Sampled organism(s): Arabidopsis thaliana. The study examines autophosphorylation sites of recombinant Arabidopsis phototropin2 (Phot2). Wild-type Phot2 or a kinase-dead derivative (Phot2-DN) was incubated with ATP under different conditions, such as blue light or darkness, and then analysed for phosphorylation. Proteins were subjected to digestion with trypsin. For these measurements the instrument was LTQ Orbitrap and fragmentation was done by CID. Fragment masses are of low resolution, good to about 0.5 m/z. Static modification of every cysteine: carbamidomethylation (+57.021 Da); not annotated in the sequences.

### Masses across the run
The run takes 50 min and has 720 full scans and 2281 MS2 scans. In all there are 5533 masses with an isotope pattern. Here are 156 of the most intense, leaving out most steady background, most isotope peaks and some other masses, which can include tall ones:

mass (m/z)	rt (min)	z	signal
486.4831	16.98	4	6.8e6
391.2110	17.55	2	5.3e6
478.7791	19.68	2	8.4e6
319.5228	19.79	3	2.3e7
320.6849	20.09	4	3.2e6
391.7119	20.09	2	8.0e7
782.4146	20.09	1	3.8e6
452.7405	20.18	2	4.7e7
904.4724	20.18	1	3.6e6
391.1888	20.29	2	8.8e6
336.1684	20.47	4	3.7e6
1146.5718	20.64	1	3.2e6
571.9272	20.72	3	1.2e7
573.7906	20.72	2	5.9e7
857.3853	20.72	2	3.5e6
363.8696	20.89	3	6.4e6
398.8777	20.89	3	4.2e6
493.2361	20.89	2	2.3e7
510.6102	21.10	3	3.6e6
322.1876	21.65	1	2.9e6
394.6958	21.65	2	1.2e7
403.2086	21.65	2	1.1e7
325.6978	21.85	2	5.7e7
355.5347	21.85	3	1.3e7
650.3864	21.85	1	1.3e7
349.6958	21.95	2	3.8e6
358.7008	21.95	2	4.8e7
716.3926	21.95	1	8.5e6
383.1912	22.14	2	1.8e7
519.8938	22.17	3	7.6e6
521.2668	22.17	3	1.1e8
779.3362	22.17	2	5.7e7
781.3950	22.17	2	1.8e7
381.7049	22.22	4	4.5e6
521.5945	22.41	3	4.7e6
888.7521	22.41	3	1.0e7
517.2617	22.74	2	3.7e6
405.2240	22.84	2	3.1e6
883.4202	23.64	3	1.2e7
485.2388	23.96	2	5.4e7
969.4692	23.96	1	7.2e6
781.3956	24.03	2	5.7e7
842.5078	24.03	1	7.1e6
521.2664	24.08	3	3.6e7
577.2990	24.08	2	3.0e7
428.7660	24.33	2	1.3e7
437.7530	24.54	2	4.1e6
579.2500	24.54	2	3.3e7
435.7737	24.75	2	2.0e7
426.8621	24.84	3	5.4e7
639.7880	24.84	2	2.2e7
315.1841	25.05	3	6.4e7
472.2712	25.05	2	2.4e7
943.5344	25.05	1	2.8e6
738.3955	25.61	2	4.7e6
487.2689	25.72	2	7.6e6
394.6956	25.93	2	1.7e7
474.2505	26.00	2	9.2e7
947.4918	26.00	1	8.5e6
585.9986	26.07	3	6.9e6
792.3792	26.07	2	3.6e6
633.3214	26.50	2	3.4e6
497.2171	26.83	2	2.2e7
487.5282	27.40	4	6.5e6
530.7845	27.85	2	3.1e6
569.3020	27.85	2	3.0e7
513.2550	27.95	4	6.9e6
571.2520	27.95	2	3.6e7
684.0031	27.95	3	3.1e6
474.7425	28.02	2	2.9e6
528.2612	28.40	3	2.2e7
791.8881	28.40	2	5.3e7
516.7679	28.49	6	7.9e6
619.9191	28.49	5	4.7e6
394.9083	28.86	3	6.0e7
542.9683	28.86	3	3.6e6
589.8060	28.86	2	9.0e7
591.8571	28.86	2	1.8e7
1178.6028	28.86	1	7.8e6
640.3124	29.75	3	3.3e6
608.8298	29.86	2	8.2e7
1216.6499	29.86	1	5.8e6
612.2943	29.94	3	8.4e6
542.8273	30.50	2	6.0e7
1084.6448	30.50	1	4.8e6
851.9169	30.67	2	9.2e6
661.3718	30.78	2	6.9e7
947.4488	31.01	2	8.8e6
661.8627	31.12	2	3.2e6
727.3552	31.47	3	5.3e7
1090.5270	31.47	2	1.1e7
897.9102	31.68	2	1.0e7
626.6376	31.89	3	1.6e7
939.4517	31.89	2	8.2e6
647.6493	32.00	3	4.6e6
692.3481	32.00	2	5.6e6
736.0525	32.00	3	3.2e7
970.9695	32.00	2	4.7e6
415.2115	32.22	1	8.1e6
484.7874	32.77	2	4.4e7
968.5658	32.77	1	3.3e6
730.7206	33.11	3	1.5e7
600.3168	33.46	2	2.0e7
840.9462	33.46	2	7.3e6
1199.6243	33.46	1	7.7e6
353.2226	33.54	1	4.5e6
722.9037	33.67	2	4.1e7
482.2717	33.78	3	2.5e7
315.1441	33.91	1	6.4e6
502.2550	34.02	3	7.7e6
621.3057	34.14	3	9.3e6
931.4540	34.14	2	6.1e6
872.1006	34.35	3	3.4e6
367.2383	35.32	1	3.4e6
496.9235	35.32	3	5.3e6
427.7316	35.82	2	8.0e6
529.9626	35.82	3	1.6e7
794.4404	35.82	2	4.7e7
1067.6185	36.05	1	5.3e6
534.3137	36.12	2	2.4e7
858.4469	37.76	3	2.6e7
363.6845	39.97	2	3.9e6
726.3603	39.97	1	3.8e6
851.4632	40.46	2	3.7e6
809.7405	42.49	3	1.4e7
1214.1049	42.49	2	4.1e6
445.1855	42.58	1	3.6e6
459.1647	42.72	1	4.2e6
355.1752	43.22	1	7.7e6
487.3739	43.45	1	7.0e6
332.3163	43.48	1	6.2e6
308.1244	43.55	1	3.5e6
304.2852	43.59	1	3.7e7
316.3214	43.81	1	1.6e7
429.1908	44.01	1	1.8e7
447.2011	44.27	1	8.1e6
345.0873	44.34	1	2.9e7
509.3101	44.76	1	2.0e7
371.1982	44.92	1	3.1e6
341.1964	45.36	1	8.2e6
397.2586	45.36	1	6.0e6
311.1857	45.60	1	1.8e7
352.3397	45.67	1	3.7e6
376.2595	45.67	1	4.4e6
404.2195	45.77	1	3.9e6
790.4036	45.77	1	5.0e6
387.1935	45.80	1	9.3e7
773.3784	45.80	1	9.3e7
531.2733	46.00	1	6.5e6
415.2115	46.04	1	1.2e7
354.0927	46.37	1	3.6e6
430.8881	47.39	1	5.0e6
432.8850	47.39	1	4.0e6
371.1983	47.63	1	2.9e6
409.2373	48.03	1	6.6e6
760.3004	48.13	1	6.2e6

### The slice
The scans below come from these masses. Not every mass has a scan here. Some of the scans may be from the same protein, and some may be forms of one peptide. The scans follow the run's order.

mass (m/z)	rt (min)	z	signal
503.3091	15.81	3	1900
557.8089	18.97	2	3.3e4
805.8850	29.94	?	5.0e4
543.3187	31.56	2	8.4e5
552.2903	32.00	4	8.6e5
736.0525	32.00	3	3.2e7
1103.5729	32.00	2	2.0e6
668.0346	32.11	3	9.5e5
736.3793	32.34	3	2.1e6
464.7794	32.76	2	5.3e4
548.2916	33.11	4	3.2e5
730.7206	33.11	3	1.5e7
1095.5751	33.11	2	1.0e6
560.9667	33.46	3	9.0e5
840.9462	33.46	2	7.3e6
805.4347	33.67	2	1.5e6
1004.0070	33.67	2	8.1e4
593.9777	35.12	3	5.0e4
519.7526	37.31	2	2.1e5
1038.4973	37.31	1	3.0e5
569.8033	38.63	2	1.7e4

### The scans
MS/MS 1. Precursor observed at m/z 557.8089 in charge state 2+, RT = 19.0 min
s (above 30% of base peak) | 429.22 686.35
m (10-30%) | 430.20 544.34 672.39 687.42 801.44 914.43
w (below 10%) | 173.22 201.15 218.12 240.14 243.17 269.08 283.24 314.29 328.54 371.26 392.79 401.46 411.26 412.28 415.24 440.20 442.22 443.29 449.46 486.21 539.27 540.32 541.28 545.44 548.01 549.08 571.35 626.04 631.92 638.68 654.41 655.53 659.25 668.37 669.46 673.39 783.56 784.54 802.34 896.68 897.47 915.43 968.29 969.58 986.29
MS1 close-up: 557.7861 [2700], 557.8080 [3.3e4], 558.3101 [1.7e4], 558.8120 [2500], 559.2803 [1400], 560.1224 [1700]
Labelled peaks:
218.12  y(2)
429.22  y(4)
544.34  y(5)
672.39  y(6)
801.44  y(7)
914.43  y(8)
443.29  b(4)
571.35  b(5)
686.35  b(6)
411.26  y(4)-H2O
654.41  y(6)-H2O
668.37  b(6)-H2O
173.22  a(2)
549.08  precursor-H2O²⁺
430.20  y(4) M+1
545.44  y(5) M+1
655.53  y(6)-H2O M+1
673.39  y(6) M+1
687.42  b(6) M+1
802.34  y(7) M+1
915.43  y(8) M+1
Proposed sequence: SIIEKDPNAK
Chance of being right: 99%
Could also be: n/a
From: Phototropin-2 (PHOT2, P93025)

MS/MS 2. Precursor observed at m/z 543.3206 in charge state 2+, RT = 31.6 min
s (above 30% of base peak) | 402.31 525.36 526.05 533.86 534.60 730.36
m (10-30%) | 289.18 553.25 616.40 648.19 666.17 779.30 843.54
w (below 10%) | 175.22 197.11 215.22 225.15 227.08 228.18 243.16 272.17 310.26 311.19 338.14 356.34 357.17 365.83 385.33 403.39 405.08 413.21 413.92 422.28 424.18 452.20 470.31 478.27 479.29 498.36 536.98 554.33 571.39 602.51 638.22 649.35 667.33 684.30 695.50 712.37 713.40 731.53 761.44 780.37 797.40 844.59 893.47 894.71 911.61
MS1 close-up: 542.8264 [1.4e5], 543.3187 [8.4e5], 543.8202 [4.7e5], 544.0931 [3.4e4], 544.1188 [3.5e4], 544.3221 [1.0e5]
Labelled peaks:
175.22  y(1)
289.18  y(2)
402.31  y(3)
616.40  y(5)
730.36  y(6)
843.54  y(7)
422.28  y(7)²⁺
243.16  b(2)
356.34  b(3)
470.31  b(4)
571.39  b(5)
684.30  b(6)
797.40  b(7)
272.17  y(2)-NH3
385.33  y(3)-NH3
498.36  y(4)-NH3
712.37  y(6)-H2O
225.15  b(2)-H2O
338.14  b(3)-H2O
452.20  b(4)-H2O
553.25  b(5)-H2O
215.22  a(2)
534.60  precursor-H2O²⁺
403.39  y(3) M+1
731.53  y(6) M+1
844.59  y(7) M+1
Proposed sequence: Q(+0.98)LINTLLNR
Chance of being right: 95%
Could also be: n/a
From: Phototropin-2 (PHOT2, P93025)

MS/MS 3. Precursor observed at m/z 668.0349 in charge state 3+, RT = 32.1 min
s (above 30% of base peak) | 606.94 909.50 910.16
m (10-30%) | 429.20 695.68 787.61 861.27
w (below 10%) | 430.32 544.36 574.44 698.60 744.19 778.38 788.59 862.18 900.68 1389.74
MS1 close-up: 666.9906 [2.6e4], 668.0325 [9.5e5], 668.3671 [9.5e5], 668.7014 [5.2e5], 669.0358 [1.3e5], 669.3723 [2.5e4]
Labelled peaks:
429.20  y(4)
698.60  y(13)²⁺
861.27  y(16)²⁺
909.50  y(17)²⁺
606.94  y(17)³⁺
787.61  b(15)²⁺
430.32  y(4) M+1
Proposed sequence: SPPPLDAPLSIIEKDPNAK
Chance of being right: 90%
Could also be: n/a
From: Phototropin-2 (PHOT2, P93025)

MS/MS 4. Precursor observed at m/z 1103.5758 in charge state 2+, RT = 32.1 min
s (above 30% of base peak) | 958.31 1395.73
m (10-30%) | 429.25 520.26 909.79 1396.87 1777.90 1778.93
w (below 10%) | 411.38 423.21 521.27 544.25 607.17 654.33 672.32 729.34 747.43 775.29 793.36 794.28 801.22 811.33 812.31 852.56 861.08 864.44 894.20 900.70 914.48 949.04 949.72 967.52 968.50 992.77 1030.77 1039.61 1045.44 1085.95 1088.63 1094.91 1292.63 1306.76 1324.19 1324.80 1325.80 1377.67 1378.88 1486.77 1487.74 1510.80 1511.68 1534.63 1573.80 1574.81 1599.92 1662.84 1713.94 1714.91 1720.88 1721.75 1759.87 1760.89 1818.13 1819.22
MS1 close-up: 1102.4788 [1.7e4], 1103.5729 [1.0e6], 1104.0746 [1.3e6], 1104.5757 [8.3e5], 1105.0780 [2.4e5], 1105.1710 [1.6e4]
Relative to scan 3, the neutral mass is about 204.05 Da heavier. The peaks in common include that scan's y(4), y(16)²⁺ and y(17)²⁺.
Labelled peaks:
429.25  y(4)
544.25  y(5)
672.32  y(6)
914.48  y(8)
1324.80  y(12)
1395.73  y(13)
1510.80  y(14)
1720.88  y(16)
861.08  y(16)²⁺
909.79  y(17)²⁺
958.31  y(18)²⁺
811.33  b(8)
1292.63  b(13)
1534.63  b(15)
1662.84  b(16)
1777.90  b(17)
654.33  y(6)-H2O
1306.76  y(12)-H2O
949.04  y(18)-H2O²⁺
793.36  b(8)-H2O
864.44  b(9)-H2O
1759.87  b(17)-H2O
812.31  b(8) M+1
1325.80  y(12) M+1
1396.87  y(13) M+1
1511.68  y(14) M+1
1721.75  y(16) M+1
1778.93  b(17) M+1
Proposed sequence: GM(+15.99)SPPPLDAPLSIIEKDPNAK
Chance of being right: 99%
Could also be: n/a
From: Phototropin-2 (PHOT2, P93025)

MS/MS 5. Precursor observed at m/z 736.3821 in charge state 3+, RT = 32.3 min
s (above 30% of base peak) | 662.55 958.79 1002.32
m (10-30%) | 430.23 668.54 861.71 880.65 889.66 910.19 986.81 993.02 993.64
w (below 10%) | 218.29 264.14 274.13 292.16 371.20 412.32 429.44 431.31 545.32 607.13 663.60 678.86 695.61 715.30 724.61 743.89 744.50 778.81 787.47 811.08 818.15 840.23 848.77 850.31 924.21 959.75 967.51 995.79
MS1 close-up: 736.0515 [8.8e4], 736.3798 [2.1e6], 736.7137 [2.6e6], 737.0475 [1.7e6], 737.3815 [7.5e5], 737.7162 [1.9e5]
Relative to scan 3, this peptide measures about 205.04 Da heavier. Shared peaks include that scan's y(16)²⁺ and y(17)³⁺. Moved by the same mass, divided by the ion's charge: that scan's b(15)²⁺ to 889.66 (b(17)²⁺ here).
Labelled peaks:
218.29  y(2)
430.23  y(4)
861.71  y(16)²⁺
910.19  y(17)²⁺
607.13  y(17)³⁺
958.79  y(18)²⁺
1002.32  y(19)²⁺
668.54  y(19)³⁺
292.16  b(3)
889.66  b(17)²⁺
995.79  b(19)²⁺
993.02  y(19)-H2O²⁺
662.55  y(19)-H2O³⁺
274.13  b(3)-H2O
880.65  b(17)-H2O²⁺
431.31  y(4) M+1
Proposed sequence: GM(+15.99)SPPPLDAPLSIIEKDPN(+0.98)AK
Chance of being right: 85%
Could also be: n/a
From: Phototropin-2 (PHOT2, P93025)

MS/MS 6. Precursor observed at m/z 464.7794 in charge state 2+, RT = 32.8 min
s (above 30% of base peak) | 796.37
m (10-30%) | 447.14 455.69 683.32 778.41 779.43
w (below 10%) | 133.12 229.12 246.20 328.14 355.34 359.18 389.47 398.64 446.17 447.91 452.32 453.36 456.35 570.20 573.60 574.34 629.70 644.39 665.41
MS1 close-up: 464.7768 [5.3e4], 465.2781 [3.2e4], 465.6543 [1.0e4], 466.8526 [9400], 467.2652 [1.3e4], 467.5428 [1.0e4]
Labelled peaks:
133.12  y(1)
246.20  y(2)
359.18  y(3)
574.34  y(5)
570.20  b(5)
683.32  b(6)
796.37  b(7)
665.41  b(6)-H2O
778.41  b(7)-H2O
779.43  b(7)-NH3
455.69  precursor-H2O²⁺
Proposed sequence: QLINTLLN
Chance of being right: 90%
Could also be: n/a
From: Phototropin-2 (PHOT2, P93025)

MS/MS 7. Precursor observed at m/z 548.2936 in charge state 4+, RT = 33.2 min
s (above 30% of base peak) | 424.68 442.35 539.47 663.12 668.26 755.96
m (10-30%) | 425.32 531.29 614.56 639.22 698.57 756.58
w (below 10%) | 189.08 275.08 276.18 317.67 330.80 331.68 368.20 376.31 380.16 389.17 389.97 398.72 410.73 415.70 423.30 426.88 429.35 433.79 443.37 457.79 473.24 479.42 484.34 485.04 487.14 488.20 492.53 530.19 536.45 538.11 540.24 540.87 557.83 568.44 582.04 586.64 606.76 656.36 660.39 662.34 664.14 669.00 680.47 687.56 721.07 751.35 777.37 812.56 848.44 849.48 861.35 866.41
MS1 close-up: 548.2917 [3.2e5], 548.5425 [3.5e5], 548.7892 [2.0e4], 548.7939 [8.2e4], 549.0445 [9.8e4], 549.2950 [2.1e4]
Relative to scan 3, this peptide measures about 188.06 Da heavier. The peaks in common include that scan's y(4), y(13)²⁺ and y(17)³⁺.
Labelled peaks:
429.35  y(4)
557.83  y(10)²⁺
614.56  y(11)²⁺
663.12  y(12)²⁺
442.35  y(12)³⁺
698.57  y(13)²⁺
755.96  y(14)²⁺
606.76  y(17)³⁺
668.26  y(19)³⁺
680.47  b(7)
777.37  b(8)-H2O
848.44  b(9)-H2O
473.24  b(10)-H2O²⁺
639.22  b(13)²⁺ or y(18)³⁺
662.34  b(7)-H2O or y(19)-H2O³⁺
849.48  b(9)-H2O M+1
Proposed sequence: GMSPPPLDAPLSIIEKDPNAK
Chance of being right: 99%
Could also be: n/a
From: Phototropin-2 (PHOT2, P93025)

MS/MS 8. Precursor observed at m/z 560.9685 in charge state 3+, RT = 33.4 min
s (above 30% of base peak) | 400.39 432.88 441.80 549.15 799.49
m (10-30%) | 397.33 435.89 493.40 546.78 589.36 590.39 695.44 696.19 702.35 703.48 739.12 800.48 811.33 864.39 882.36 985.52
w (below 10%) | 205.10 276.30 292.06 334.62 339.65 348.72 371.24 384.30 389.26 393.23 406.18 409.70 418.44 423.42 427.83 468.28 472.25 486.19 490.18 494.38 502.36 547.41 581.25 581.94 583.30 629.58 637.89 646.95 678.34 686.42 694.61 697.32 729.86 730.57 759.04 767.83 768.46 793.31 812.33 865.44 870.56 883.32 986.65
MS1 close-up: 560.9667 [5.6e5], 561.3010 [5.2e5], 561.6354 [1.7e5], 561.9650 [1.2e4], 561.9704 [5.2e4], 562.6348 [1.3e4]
Compared with scan 4, this peptide measures about 525.25 Da lighter. Shared peaks include that scan's b(8). Shifted by that mass, divided by the ion's charge: scan 4's y(8) to 389.26 (y(3) here), y(12) to 799.49 (y(7) here), y(13) to 870.56 (y(8) here), y(14) to 985.52 (y(9) here), y(18)²⁺ to 695.44 (y(13)²⁺ here).
Labelled peaks:
389.26  y(3)
502.36  y(4)
589.36  y(5)
702.35  y(6)
799.49  y(7)
400.39  y(7)²⁺
870.56  y(8)
435.89  y(8)²⁺
985.52  y(9)
493.40  y(9)²⁺
695.44  y(13)²⁺
739.12  y(14)²⁺
205.10  b(2)
292.06  b(3)
486.19  b(5)
583.30  b(6)
696.19  b(7)
348.72  b(7)²⁺
811.33  b(8)
406.18  b(8)²⁺
882.36  b(9)
441.80  b(9)²⁺
490.18  b(10)²⁺
546.78  b(11)²⁺
767.83  b(15)²⁺
678.34  b(7)-H2O
793.31  b(8)-H2O
397.33  b(8)-H2O²⁺
864.39  b(9)-H2O
432.88  b(9)-H2O²⁺
581.25  b(12)-H2O²⁺
759.04  b(15)-H2O²⁺
646.95  y(12)²⁺ or b(13)²⁺
697.32  b(7) M+1
800.48  y(7) M+1
865.44  b(9)-H2O M+1
883.32  b(9) M+1
986.65  y(9) M+1
Proposed sequence: GM(+15.99)SPPPLDAPLSIIEK
Chance of being right: 99%
Could also be: n/a
From: Phototropin-2 (PHOT2, P93025)

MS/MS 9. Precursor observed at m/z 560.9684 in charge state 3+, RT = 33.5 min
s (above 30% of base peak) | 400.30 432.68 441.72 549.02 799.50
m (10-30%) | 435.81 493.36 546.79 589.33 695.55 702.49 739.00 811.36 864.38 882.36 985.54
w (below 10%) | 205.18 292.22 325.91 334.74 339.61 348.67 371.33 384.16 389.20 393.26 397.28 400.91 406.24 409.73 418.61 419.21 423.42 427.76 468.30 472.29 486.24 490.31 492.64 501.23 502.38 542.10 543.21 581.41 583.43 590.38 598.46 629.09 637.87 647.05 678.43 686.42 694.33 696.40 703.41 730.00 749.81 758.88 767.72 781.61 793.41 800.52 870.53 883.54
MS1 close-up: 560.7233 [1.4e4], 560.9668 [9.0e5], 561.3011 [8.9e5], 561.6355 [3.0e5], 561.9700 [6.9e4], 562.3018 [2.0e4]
The same precursor as scan 8 and at about the same time. Shared peaks include that scan's y(7), y(7)²⁺, y(8), y(8)²⁺, y(9), y(9)²⁺, y(13)²⁺ and y(14)²⁺.
Labelled peaks:
502.38  y(4)
589.33  y(5)
702.49  y(6)
799.50  y(7)
400.30  y(7)²⁺
870.53  y(8)
435.81  y(8)²⁺
985.54  y(9)
493.36  y(9)²⁺
695.55  y(13)²⁺
739.00  y(14)²⁺
205.18  b(2)
486.24  b(5)
811.36  b(8)
406.24  b(8)²⁺
882.36  b(9)
441.72  b(9)²⁺
490.31  b(10)²⁺
546.79  b(11)²⁺
793.41  b(8)-H2O
864.38  b(9)-H2O
432.68  b(9)-H2O²⁺
694.33  b(14)-H2O²⁺
758.88  b(15)-H2O²⁺
800.52  y(7) M+1
883.54  b(9) M+1
Proposed sequence: GM(+15.99)SPPPLDAPLSIIEK
Chance of being right: 99%
Could also be: n/a
From: Phototropin-2 (PHOT2, P93025)

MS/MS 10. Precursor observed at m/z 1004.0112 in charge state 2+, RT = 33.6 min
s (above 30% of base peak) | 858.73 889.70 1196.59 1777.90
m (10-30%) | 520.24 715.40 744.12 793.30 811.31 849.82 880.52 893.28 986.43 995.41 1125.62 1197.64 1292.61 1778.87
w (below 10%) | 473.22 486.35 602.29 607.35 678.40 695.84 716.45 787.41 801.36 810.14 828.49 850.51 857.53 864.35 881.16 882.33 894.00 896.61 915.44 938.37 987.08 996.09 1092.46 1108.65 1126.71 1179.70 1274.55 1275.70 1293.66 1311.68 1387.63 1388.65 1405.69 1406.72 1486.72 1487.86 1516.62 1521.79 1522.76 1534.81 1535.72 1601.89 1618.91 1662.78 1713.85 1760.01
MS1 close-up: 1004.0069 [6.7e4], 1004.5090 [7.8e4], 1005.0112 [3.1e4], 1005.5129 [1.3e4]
Relative to scan 4, this peptide measures about 199.13 Da lighter. The peaks in common include scan 4's b(8), b(13), b(15), b(16) and b(17). Moved by the same mass: that scan's y(6) to 473.22 (y(4) here), y(8) to 715.40 (y(6) here), y(12) to 1125.62 (y(10) here), y(13) to 1196.59 (y(11) here), y(14) to 1311.68 (y(12) here).
Labelled peaks:
473.22  y(4)
602.29  y(5)
715.40  y(6)
828.49  y(7)
915.44  y(8)
1125.62  y(10)
1196.59  y(11)
1311.68  y(12)
1521.79  y(14)
1618.91  y(15)
810.14  y(15)²⁺
858.73  y(16)²⁺
486.35  b(5)
811.31  b(8)
882.33  b(9)
1092.46  b(11)
1292.61  b(13)
1405.69  b(14)
1534.81  b(15)
1662.78  b(16)
1777.90  b(17)
889.70  b(17)²⁺
1108.65  y(10)-NH3
1601.89  y(15)-NH3
678.40  b(7)-H2O
793.30  b(8)-H2O
864.35  b(9)-H2O
1274.55  b(13)-H2O
1387.63  b(14)-H2O
1760.01  b(17)-H2O
880.52  b(17)-H2O²⁺
716.45  y(6) M+1
1126.71  y(10) M+1
1197.64  y(11) M+1
1275.70  b(13)-H2O M+1
1388.65  b(14)-H2O M+1
1522.76  y(14) M+1
1535.72  b(15) M+1
1778.87  b(17) M+1
Proposed sequence: GM(+15.99)SPPPLDAPLSIIEKDPN
Chance of being right: 98%
Could also be: n/a
From: Phototropin-2 (PHOT2, P93025)

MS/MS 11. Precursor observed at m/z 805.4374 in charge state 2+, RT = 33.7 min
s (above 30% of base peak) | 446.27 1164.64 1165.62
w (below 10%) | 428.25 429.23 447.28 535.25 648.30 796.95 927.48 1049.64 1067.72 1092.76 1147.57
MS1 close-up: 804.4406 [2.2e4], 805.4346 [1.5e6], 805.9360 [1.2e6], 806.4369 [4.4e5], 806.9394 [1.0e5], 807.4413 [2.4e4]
Labelled peaks:
446.27  y(4)
1049.64  b(9)
1164.64  b(10)
428.25  y(4)-H2O
535.25  b(5)-H2O
648.30  b(6)-H2O
1147.57  b(10)-NH3
447.28  y(4) M+1
1165.62  b(10) M+1
Proposed sequence: (-17.03)-QLINTLLNRDPSSR
Chance of being right: 60%
Could also be: n/a
From: Phototropin-2 (PHOT2, P93025), if the peptide is right

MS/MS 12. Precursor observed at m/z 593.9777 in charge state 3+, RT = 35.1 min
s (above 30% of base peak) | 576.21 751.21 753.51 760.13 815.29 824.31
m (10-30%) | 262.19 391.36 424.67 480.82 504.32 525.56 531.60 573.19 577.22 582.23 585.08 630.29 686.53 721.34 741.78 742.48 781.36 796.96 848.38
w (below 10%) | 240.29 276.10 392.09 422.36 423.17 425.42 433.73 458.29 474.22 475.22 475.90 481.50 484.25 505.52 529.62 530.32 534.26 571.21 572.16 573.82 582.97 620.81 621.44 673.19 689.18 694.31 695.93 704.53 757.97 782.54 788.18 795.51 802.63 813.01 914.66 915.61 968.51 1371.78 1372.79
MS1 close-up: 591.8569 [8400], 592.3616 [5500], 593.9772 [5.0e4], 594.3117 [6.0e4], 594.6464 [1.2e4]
Labelled peaks:
262.19  y(2)
391.36  y(3)
504.32  y(4)
914.66  y(8)
276.10  b(3)
795.51  b(8)
433.73  b(9)²⁺
582.23  b(12)²⁺
760.13  b(15)²⁺
824.31  b(16)²⁺
848.38  b(9)-H2O
424.67  b(9)-H2O²⁺
573.19  b(12)-H2O²⁺
1371.78  b(14)-H2O
751.21  b(15)-H2O²⁺
815.29  b(16)-H2O²⁺
630.29  b(13)-H2O²⁺ or b(13)-NH3²⁺
686.53  b(14)-H2O²⁺ or y(6)-H2O
Proposed sequence: GMSPPPLDAPLSIIEKD
Chance of being right: 99%
Could also be: n/a
From: Phototropin-2 (PHOT2, P93025)

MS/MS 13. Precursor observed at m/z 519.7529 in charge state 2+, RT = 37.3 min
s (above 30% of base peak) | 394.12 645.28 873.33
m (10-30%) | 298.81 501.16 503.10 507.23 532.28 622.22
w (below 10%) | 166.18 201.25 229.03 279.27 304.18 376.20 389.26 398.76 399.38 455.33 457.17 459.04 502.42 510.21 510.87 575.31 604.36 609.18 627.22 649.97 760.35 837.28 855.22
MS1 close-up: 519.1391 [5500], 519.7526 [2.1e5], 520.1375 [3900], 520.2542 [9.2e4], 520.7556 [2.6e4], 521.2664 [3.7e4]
Labelled peaks:
166.18  y(1)
394.12  y(3)
507.23  y(4)
622.22  y(5)
304.18  b(3)
532.28  b(5)
645.28  b(6)
760.35  b(7)
873.33  b(8)
376.20  y(3)-H2O
627.22  b(6)-H2O
855.22  b(8)-H2O
389.26  a(4)
510.87  precursor-H2O²⁺
Proposed sequence: STDLDIDLF
Chance of being right: 99%
Could also be: n/a
From: Phototropin-2 (PHOT2, P93025)

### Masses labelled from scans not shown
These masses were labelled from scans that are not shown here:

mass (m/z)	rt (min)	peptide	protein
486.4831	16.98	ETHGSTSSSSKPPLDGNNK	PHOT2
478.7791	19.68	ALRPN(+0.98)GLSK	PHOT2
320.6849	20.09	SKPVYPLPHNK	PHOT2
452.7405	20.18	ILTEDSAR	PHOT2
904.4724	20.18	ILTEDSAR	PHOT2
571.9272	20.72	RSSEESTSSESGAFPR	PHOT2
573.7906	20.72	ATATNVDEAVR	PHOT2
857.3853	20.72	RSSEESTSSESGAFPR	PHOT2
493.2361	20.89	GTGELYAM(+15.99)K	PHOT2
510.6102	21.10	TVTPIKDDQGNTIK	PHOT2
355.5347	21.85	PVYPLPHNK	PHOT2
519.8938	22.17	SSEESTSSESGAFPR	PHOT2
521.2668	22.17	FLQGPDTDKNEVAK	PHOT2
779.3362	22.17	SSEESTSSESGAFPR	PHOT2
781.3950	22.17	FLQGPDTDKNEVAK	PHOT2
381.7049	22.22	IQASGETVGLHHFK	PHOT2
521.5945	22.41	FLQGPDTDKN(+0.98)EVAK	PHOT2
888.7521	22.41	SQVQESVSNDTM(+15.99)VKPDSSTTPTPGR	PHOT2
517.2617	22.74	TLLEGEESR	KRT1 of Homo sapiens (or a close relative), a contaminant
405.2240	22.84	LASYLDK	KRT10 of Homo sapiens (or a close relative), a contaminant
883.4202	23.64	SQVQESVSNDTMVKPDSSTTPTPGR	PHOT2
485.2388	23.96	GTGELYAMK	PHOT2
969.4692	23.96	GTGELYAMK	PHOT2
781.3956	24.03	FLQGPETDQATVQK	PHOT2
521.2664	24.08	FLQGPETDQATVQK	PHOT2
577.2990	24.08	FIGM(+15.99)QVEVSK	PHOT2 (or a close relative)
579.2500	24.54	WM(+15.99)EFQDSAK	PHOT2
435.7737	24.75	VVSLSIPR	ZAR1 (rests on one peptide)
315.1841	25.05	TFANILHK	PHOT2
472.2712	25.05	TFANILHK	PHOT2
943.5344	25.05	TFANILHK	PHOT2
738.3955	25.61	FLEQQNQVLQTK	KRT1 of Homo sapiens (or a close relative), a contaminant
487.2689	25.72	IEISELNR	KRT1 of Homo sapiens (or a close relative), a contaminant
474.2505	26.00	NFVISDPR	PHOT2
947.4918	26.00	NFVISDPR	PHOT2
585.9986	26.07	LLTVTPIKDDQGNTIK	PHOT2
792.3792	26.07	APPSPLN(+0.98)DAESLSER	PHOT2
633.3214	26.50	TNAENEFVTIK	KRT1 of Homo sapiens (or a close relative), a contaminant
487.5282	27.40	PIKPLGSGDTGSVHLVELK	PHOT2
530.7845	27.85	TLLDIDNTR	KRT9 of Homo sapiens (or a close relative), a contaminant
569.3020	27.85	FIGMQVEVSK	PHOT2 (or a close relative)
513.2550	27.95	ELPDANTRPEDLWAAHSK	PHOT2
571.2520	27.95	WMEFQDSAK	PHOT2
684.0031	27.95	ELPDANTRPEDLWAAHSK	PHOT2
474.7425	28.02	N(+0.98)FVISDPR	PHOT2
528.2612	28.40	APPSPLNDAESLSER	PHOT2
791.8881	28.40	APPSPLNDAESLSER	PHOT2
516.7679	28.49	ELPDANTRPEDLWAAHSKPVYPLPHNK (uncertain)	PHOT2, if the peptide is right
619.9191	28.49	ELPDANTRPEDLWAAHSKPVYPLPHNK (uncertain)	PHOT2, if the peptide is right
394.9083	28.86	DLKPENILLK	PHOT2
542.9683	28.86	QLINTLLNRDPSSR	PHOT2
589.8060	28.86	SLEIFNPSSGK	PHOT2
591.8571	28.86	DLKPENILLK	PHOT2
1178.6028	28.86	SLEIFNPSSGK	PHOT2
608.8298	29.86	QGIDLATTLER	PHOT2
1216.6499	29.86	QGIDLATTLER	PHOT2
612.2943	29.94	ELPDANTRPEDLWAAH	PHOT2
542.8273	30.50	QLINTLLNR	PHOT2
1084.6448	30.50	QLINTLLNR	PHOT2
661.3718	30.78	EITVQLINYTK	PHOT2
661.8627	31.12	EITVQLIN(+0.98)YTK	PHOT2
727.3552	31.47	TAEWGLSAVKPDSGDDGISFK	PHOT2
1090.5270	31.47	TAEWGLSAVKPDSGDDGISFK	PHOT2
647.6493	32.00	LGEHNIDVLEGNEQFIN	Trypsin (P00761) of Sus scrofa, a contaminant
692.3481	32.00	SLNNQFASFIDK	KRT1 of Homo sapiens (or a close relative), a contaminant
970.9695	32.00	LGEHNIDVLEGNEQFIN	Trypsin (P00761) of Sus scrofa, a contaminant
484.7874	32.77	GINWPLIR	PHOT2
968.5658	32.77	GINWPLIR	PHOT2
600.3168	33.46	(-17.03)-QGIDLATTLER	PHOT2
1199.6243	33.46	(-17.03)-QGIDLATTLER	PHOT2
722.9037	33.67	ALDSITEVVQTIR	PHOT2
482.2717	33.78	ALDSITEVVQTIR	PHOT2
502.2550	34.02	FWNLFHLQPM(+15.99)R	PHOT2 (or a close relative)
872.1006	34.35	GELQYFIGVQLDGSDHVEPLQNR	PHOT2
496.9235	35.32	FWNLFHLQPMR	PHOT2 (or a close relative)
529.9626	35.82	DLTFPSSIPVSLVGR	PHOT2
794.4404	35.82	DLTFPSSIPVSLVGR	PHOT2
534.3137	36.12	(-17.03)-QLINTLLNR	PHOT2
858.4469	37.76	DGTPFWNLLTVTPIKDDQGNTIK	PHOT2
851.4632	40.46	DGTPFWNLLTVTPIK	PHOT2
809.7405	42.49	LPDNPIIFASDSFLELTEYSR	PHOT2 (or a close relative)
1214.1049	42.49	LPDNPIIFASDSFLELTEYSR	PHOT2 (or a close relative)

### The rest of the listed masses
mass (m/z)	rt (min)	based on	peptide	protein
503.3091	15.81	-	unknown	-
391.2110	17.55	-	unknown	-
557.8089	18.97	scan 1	SIIEKDPNAK	PHOT2
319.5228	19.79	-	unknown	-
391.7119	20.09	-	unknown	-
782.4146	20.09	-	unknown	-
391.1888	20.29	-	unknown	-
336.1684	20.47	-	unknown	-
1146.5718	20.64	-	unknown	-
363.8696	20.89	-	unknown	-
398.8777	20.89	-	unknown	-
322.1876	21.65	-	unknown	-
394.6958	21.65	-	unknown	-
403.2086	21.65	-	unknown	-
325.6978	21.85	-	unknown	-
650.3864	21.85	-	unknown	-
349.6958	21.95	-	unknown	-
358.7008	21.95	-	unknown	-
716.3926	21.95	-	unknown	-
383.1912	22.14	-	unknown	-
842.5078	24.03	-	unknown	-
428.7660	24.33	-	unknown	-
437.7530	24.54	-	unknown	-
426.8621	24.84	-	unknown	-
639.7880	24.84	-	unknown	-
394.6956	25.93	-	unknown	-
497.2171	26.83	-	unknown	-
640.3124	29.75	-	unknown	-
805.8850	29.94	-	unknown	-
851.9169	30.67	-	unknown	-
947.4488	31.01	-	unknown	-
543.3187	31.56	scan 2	Q(+0.98)LINTLLNR	PHOT2
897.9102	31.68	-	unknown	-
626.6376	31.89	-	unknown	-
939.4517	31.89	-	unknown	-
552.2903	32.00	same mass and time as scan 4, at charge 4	GM(+15.99)SPPPLDAPLSIIEKDPNAK	PHOT2
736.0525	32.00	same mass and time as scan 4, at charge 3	GM(+15.99)SPPPLDAPLSIIEKDPNAK	PHOT2
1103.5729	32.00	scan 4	GM(+15.99)SPPPLDAPLSIIEKDPNAK	PHOT2
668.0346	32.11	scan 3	SPPPLDAPLSIIEKDPNAK	PHOT2
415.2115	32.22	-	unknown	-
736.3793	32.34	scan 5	GM(+15.99)SPPPLDAPLSIIEKDPN(+0.98)AK	PHOT2
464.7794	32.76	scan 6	QLINTLLN	PHOT2
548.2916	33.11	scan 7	GMSPPPLDAPLSIIEKDPNAK	PHOT2
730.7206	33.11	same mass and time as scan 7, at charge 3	GMSPPPLDAPLSIIEKDPNAK	PHOT2
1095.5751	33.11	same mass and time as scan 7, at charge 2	GMSPPPLDAPLSIIEKDPNAK	PHOT2
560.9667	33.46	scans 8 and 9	GM(+15.99)SPPPLDAPLSIIEK	PHOT2
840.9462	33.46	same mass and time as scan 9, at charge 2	GM(+15.99)SPPPLDAPLSIIEK	PHOT2
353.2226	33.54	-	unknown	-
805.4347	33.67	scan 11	(-17.03)-QLINTLLNRDPSSR (uncertain)	PHOT2, if the peptide is right
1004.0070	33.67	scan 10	GM(+15.99)SPPPLDAPLSIIEKDPN	PHOT2
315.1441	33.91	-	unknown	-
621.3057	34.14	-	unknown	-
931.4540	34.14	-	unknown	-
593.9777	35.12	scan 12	GMSPPPLDAPLSIIEKD	PHOT2
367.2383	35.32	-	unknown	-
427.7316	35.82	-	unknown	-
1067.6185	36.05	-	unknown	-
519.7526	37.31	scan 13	STDLDIDLF	PHOT2
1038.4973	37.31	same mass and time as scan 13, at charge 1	STDLDIDLF	PHOT2
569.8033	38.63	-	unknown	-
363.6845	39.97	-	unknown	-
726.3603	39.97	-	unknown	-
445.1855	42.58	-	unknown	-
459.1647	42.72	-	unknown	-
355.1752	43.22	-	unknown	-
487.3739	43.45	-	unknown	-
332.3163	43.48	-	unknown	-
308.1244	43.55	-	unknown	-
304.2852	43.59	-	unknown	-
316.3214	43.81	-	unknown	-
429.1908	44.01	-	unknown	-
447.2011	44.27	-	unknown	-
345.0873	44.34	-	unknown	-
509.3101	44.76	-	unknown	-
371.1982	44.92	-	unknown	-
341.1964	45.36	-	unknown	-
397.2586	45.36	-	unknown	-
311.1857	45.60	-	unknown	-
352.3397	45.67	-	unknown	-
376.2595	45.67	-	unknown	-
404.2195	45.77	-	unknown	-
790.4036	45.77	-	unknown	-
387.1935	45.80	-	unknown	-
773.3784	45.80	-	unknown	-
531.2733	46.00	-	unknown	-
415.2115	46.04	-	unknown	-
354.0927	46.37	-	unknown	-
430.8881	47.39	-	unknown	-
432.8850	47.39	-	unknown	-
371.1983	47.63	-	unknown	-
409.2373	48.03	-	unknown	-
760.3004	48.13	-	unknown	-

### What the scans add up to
- Scans 1, 2, 3, 4, 5, 6, 7, 8, 9, 10, 12 and 13: 9 peptides of Phototropin-2 (PHOT2, P93025). These scans cover residues 835-843, 874-894 and 907-915 of its 915 residues. Scan 11 may belong here too.